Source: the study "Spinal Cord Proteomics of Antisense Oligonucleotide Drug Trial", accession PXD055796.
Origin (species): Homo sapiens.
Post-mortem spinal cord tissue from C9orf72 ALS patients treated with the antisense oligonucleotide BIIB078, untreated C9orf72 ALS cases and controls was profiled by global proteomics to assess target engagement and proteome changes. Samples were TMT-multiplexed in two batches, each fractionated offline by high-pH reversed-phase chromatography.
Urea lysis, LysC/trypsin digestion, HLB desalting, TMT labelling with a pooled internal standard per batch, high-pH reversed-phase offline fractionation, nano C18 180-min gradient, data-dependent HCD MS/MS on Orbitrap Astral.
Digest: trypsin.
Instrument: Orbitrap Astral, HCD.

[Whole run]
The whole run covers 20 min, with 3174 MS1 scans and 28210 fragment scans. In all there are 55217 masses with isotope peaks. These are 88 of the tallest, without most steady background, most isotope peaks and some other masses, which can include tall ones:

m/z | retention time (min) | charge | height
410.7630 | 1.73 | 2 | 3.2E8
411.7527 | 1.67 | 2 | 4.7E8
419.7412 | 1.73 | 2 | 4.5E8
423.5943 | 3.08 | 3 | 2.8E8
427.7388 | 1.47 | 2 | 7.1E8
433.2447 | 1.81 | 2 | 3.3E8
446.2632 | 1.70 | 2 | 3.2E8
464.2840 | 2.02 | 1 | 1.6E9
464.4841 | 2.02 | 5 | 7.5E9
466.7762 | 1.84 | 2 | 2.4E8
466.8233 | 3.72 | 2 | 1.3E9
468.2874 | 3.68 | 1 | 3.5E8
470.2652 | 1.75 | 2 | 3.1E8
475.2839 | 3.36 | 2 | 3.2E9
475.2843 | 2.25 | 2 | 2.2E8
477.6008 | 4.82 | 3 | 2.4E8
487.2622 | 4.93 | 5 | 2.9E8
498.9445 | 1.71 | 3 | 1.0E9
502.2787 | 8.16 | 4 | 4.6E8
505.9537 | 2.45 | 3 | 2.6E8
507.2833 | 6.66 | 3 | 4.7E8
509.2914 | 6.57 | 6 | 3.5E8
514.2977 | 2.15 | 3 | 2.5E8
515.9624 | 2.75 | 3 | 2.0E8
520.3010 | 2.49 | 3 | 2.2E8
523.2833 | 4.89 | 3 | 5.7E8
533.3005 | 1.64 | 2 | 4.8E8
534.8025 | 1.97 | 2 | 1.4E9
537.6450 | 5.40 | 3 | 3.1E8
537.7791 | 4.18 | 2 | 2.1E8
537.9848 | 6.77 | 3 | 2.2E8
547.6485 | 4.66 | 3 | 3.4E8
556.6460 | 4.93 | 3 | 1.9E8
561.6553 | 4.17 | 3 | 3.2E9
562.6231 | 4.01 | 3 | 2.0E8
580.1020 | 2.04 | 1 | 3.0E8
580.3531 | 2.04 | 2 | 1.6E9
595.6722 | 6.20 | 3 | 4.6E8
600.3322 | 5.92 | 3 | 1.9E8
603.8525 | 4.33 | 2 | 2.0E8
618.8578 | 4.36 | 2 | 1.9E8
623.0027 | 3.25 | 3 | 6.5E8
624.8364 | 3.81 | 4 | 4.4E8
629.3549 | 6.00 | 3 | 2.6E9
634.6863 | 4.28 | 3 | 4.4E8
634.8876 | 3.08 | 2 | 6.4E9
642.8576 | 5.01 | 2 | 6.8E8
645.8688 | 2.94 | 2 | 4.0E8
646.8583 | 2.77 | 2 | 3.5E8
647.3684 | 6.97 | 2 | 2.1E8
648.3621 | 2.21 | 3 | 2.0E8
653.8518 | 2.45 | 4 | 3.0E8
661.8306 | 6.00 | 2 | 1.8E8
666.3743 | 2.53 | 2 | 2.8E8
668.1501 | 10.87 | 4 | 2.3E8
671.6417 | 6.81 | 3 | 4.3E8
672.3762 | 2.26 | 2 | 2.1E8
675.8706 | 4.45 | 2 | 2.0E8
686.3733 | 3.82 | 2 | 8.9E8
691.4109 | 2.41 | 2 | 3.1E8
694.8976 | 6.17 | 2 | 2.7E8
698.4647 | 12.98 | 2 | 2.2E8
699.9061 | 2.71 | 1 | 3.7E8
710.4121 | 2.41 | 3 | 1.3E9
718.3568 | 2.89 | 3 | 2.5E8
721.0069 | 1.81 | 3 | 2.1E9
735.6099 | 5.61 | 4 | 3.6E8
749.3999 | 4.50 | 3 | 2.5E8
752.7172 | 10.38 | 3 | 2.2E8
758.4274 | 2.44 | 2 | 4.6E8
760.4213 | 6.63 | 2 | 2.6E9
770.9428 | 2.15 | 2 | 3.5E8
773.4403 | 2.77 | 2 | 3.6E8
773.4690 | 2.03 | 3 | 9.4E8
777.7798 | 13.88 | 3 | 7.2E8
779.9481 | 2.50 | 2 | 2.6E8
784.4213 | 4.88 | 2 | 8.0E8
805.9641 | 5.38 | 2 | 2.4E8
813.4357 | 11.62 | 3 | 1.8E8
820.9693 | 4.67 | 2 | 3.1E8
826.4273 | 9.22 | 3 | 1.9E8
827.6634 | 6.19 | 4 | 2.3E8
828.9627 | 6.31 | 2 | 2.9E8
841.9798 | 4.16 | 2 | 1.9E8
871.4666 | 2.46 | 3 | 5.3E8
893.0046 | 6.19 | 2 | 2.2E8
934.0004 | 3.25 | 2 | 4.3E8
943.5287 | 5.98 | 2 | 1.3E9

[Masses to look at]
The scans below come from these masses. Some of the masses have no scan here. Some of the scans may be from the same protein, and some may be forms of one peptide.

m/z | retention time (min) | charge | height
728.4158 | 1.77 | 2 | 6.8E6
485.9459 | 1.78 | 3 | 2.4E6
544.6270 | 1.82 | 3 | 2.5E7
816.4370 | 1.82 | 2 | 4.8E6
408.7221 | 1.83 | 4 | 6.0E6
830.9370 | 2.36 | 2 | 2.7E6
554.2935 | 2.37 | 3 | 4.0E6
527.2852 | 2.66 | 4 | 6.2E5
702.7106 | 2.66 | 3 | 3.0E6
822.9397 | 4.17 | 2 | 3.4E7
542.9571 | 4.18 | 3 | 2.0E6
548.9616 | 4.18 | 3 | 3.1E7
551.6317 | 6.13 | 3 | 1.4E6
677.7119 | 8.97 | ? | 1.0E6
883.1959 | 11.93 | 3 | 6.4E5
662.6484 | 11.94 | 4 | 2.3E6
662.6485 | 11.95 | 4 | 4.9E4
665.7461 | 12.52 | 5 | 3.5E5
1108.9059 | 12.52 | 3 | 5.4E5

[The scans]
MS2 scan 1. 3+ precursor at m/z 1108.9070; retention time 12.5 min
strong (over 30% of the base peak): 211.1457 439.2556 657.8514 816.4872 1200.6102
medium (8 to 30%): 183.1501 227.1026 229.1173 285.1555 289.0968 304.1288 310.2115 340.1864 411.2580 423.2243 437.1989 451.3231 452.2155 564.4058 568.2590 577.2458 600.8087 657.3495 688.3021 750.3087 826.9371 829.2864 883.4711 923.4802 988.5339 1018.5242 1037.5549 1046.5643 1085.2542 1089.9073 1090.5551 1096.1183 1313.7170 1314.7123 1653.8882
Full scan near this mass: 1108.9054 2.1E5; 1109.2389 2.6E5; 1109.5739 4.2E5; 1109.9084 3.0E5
Explained peaks: 285.16 (NGI internal), 304.13 (b3-H2O), 310.21 (IVP internal), 340.19 (PEI internal), 439.26 (PIVE internal), 451.32 (y1), 564.41 (y2), 577.25 (b5-H2O), 600.81 (y8++), 657.35 (y9++), 816.49 (y4), 826.94 (y12++), 988.53 (y6), 1037.55 (y16-NH3++), 1200.61 (y8), 1313.72 (y9), 1314.71 (y9 M+1)
Candidate: YASIC[Carbamidomethyl]QQNGIVPIVEPEILPDGDHDLK[TMTpro]
Probability: 0.90

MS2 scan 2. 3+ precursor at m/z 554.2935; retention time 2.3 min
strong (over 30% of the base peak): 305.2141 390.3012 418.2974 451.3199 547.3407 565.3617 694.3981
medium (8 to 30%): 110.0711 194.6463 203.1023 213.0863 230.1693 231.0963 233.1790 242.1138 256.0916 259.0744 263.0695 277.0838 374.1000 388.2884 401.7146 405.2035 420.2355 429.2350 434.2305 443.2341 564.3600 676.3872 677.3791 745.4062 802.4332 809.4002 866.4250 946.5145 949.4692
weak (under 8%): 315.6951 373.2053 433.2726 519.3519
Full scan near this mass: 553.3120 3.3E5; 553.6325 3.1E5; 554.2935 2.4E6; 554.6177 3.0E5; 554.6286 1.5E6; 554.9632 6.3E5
Explained peaks: 203.10 (TE-CO internal), 213.09 (TE-H2O internal), 231.10 (TE internal), 259.07 (EM[Oxidation]-H2O internal), 263.07 (M[Oxidation]D internal), 277.08 (EM[Oxidation] internal), 305.21 (tag ion), 390.30 (a1), 418.30 (b1), 451.32 (y1), 519.35 (a2), 547.34 (b2), 565.36 (y2), 676.39 (y3-H2O), 677.38 (y3-NH3), 694.40 (y3), 745.41 (b4-CH4SO), 809.40 (b4), 866.43 (b5), 949.47 (b6-H2O)
Candidate: [TMTpro]-IEM[Oxidation]DGTENK[TMTpro]
Probability: 0.99

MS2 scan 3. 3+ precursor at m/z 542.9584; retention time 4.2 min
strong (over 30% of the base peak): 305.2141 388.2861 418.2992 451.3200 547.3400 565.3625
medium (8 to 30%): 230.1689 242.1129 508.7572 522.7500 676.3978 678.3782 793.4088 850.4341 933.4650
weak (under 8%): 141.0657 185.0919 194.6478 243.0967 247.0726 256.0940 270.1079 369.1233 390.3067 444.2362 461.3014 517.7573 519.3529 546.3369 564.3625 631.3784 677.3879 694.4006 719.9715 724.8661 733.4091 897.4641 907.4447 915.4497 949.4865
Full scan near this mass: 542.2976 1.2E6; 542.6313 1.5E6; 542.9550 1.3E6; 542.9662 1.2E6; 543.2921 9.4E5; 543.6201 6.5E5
Compared with scan 2, this peptide measures about 34.01 Da lighter. The peaks in common include that scan's b1, b2, y1, y2 and y3.
Explained peaks: 141.07 (GT[Dehydrated] internal), 247.07 (MD internal), 256.09 (DGT[Dehydrated] internal), 270.11 (GT[Dehydrated]E internal), 305.21 (tag ion), 390.31 (a1), 418.30 (b1), 451.32 (y1), 519.35 (a2), 547.34 (b2), 565.36 (y2), 676.40 (y3-H2O), 677.39 (y3-NH3), 678.38 (b3), 694.40 (y3), 793.41 (b4), 850.43 (b5), 915.45 (b6-H2O), 933.47 (b6), 949.49 (y6)
Candidate: [TMTpro]-IEMDGT[Dehydrated]ENK[TMTpro]
Probability: 0.85
Lower-ranked matches: none of these 0.15

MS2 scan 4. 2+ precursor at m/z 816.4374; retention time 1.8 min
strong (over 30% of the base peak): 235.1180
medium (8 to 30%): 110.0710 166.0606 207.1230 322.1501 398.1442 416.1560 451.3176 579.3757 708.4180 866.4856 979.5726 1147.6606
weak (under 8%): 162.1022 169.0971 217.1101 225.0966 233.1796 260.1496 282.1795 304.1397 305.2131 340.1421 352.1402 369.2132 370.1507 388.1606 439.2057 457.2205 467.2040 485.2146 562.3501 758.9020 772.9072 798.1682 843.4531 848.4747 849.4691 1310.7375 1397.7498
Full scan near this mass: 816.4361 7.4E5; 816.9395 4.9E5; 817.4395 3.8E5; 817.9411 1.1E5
Explained peaks: 110.07 (imm H), 169.10 (PA internal), 207.12 (a2), 217.11 (b2-H2O), 225.10 (HS internal), 235.12 (b2), 282.18 (PAL internal), 304.14 (b3-H2O), 305.21 (tag ion), 322.15 (b3), 369.21 (PALS internal), 370.15 (HSY-H2O internal), 388.16 (HSY internal), 451.32 (y1), 457.22 (a4), 467.20 (b4-H2O), 485.21 (b4), 562.35 (y2-NH3), 579.38 (y2), 708.42 (y3), 758.90 (y11-H2O++), 848.47 (y5-H2O), 866.49 (y5), 979.57 (y6), 1147.66 (y8), 1397.75 (y10)
Candidate: PHSYPALSAEQK[TMTpro]
Probability: 0.99

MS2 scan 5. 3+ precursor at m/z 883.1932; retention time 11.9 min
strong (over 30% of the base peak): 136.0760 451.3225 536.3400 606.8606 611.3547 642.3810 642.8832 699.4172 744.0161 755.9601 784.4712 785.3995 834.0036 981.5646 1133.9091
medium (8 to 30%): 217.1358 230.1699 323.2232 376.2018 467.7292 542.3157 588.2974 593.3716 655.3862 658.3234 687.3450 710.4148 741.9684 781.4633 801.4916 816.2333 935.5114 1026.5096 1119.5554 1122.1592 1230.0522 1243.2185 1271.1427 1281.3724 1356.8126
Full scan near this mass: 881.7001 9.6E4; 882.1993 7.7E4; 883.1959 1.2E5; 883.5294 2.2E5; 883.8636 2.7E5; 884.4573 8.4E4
Explained peaks: 451.32 (y1), 611.35 (y2), 642.88 (b7++), 699.42 (b8++), 710.41 (y3), 755.96 (b9++), 781.46 (y4), 784.47 (b10++), 834.00 (b11++), 981.56 (y6)
Candidate: [TMTpro]-SK[TMTpro]FGANAILGVSLAVC[Carbamidomethyl]K[TMTpro]
Probability: 0.99

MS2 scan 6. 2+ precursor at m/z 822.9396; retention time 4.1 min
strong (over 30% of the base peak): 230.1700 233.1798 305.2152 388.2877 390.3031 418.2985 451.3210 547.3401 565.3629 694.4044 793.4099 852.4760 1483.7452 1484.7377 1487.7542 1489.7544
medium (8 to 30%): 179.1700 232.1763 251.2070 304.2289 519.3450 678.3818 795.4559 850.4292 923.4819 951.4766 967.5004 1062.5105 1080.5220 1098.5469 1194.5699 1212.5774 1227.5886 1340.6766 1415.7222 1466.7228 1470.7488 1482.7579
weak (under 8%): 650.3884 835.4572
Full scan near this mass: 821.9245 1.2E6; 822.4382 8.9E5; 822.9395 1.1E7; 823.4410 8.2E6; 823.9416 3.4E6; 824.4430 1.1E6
Compared with scan 2, the neutral mass is about 15.99 Da lighter. Recurring here: scan 2's b1, b2, y1, y2 and y3. Moved by the same mass: scan 2's b4 to 793.41, b5 to 850.43.
Explained peaks: 305.22 (tag ion), 390.30 (a1), 418.30 (b1), 451.32 (y1), 519.35 (a2), 547.34 (b2), 565.36 (y2), 650.39 (a3), 678.38 (b3), 694.40 (y3), 793.41 (b4), 795.46 (y4), 835.46 (y5-NH3), 850.43 (b5), 852.48 (y5), 923.48 (a6), 951.48 (b6), 967.50 (y6), 1062.51 (b7-H2O), 1080.52 (b7), 1098.55 (y7), 1194.57 (b8), 1227.59 (y8)
Candidate: [TMTpro]-IEMDGTENK[TMTpro]
Probability: 0.99

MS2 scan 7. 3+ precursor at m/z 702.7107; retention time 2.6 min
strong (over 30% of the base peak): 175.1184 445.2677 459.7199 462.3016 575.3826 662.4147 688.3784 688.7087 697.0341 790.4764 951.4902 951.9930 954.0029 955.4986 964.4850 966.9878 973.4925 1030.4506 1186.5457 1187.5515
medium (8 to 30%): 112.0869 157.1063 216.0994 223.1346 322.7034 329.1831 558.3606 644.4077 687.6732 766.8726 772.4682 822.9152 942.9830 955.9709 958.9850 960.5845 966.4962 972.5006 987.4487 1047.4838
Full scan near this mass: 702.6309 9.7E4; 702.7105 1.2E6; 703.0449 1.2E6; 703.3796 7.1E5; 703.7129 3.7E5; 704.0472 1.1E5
Explained peaks: 112.09 (imm R-NH3), 157.11 (y1-H2O), 175.12 (y1), 216.10 (SQ internal), 223.13 (y3++), 322.70 (b3-H2O++), 329.18 (LSQ internal), 445.27 (y3), 459.72 (y7++), 462.30 (b1), 558.36 (b2-NH3), 575.38 (b2), 644.41 (b3-H2O), 662.41 (b3), 697.03 (parent-NH3+++), 772.47 (b4-H2O), 790.48 (b4), 822.92 (y14++), 960.58 (b6), 966.50 (b14++), 1030.45 (y8-NH3), 1047.48 (y8), 1186.55 (y10-NH3), 1187.55 (y10-NH3 M+1)
Candidate: [TMTpro]-R[Deamidated]LSQIGVENTEENRR
Probability: 0.90

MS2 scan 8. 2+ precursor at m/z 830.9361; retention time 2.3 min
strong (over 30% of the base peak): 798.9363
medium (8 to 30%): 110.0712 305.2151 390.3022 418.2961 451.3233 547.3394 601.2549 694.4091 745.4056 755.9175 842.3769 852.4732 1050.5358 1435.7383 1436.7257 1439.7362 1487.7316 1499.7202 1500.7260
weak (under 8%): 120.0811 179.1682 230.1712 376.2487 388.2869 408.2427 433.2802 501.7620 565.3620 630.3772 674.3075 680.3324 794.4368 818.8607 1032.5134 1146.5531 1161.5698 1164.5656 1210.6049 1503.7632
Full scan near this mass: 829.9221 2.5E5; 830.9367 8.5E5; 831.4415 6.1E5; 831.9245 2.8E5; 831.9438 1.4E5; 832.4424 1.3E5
The same neutral mass as scan 2, in a different charge state and at about the same time. Shared peaks include that scan's b1, b2, y1, y2 and y3.
Explained peaks: 305.22 (tag ion), 390.30 (a1), 418.30 (b1), 451.32 (y1), 547.34 (b2), 565.36 (y2), 630.38 (b3-CH4SO), 694.41 (y3), 745.41 (b4-CH4SO), 798.94 (parent-CH4SO++), 852.47 (y5), 1032.51 (b7-CH4SO), 1050.54 (y7-CH4SO), 1146.55 (b8-CH4SO)
Candidate: [TMTpro]-IEM[Oxidation]DGTENK[TMTpro]
Probability: 0.99

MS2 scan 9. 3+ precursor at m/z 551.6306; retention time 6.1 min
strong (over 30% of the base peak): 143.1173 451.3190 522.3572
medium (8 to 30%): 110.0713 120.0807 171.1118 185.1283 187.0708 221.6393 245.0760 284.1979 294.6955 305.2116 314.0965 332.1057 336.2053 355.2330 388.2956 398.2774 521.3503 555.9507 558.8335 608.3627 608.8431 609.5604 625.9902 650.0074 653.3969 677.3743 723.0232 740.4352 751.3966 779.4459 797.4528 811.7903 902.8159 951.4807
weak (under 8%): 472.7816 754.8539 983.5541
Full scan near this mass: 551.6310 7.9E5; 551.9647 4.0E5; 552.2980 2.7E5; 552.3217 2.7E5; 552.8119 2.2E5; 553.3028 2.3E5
Explained peaks: 143.12 (a2), 171.11 (b2), 185.13 (LA internal), 187.07 (AD internal), 245.08 (DE internal), 284.20 (b3), 355.23 (b4), 451.32 (y1), 522.36 (y2), 653.40 (y3), 740.44 (y4), 779.45 (y5-H2O), 797.45 (y5), 983.55 (y7)
Candidate: GILAADESVGSMAK[TMTpro]
Probability: 0.99

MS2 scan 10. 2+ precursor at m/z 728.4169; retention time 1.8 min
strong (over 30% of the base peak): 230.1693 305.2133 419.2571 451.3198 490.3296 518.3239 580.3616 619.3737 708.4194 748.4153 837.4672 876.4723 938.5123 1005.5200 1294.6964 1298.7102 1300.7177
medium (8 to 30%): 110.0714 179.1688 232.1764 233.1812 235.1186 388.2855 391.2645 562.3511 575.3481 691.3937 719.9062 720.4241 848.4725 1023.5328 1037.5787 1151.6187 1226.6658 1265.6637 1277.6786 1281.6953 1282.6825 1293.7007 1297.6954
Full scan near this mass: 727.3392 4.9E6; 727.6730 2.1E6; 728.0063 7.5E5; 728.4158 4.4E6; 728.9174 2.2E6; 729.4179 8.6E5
Explained peaks: 305.21 (tag ion), 391.26 (a1), 419.26 (b1), 451.32 (y1), 490.33 (a2), 518.32 (b2), 562.35 (y2-H2O), 580.36 (y2), 619.37 (b3), 691.39 (y3-NH3), 708.42 (y3), 719.91 (parent-NH3++), 720.42 (a4), 748.42 (b4), 837.47 (y4), 876.47 (b5), 938.51 (y5), 1005.52 (b6), 1037.58 (y6)
Candidate: [TMTpro]-NVTEQEK[TMTpro]
Probability: 0.99

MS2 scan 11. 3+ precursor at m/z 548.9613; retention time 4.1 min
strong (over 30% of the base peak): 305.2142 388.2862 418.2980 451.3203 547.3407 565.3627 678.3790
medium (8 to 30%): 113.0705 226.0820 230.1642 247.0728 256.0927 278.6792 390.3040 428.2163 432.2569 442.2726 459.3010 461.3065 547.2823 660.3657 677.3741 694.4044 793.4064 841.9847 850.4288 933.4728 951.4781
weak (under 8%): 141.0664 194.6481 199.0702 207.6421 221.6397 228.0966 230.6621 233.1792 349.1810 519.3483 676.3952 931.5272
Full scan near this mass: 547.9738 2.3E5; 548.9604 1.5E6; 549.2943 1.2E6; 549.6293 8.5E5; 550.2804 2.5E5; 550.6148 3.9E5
Same neutral mass as scan 6, in a different charge state and at about the same time. The peaks in common include that scan's b2, b3, b4, b5, b6, y1, y2 and y3.
Explained peaks: 247.07 (MD internal), 305.21 (tag ion), 390.30 (a1), 418.30 (b1), 451.32 (y1), 519.35 (a2), 547.34 (b2), 565.36 (y2), 660.37 (b3-H2O), 676.40 (y3-H2O), 677.37 (y3-NH3), 678.38 (b3), 694.40 (y3), 793.41 (b4), 850.43 (b5), 933.47 (b6-H2O), 951.48 (b6)
Candidate: [TMTpro]-IEMDGTENK[TMTpro]
Probability: 0.99

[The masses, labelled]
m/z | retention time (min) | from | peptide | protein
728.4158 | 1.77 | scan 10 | [TMTpro]-NVTEQEK[TMTpro] | ENO1
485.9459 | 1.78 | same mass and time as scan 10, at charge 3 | [TMTpro]-NVTEQEK[TMTpro] | ENO1
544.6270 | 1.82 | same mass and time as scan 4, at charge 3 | PHSYPALSAEQK[TMTpro] | ALDOC
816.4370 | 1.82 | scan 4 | PHSYPALSAEQK[TMTpro] | ALDOC
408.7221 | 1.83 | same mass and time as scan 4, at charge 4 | PHSYPALSAEQK[TMTpro] | ALDOC
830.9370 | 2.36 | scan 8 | [TMTpro]-IEM[Oxidation]DGTENK[TMTpro] | ENO1
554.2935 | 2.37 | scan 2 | [TMTpro]-IEM[Oxidation]DGTENK[TMTpro] | ENO1
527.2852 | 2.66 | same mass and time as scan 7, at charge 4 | [TMTpro]-R[Deamidated]LSQIGVENTEENRR | ALDOC
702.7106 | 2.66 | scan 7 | [TMTpro]-R[Deamidated]LSQIGVENTEENRR | ALDOC
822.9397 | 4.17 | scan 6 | [TMTpro]-IEMDGTENK[TMTpro] | ENO1
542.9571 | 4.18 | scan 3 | [TMTpro]-IEMDGT[Dehydrated]ENK[TMTpro] | ENO1
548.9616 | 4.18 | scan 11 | [TMTpro]-IEMDGTENK[TMTpro] | ENO1
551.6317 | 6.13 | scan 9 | GILAADESVGSMAK[TMTpro] | ALDOC
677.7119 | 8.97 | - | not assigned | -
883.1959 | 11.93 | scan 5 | [TMTpro]-SK[TMTpro]FGANAILGVSLAVC[Carbamidomethyl]K[TMTpro] | ENO1 (or a close relative)
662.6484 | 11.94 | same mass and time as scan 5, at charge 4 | [TMTpro]-SK[TMTpro]FGANAILGVSLAVC[Carbamidomethyl]K[TMTpro] | ENO1 (or a close relative)
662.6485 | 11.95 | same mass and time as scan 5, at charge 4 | [TMTpro]-SK[TMTpro]FGANAILGVSLAVC[Carbamidomethyl]K[TMTpro] | ENO1 (or a close relative)
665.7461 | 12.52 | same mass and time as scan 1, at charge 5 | YASIC[Carbamidomethyl]QQNGIVPIVEPEILPDGDHDLK[TMTpro] | ALDOC (or a close relative)
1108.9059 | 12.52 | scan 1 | YASIC[Carbamidomethyl]QQNGIVPIVEPEILPDGDHDLK[TMTpro] | ALDOC (or a close relative)

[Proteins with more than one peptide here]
- Scans 1, 4, 7 and 9: 4 peptides of Fructose-bisphosphate aldolase C (ALDOC, P09972). These scans cover residues 2-13, 29-57 and 174-200 of its 364 residues. 1 of the peptides could also come from a close relative.
- Scans 2, 3, 5, 6, 8, 10 and 11: 3 peptides of Alpha-enolase (ENO1, P06733). These scans cover residues 83-89 and 95-120 of its 434 residues. 1 of the peptides could also come from a close relative.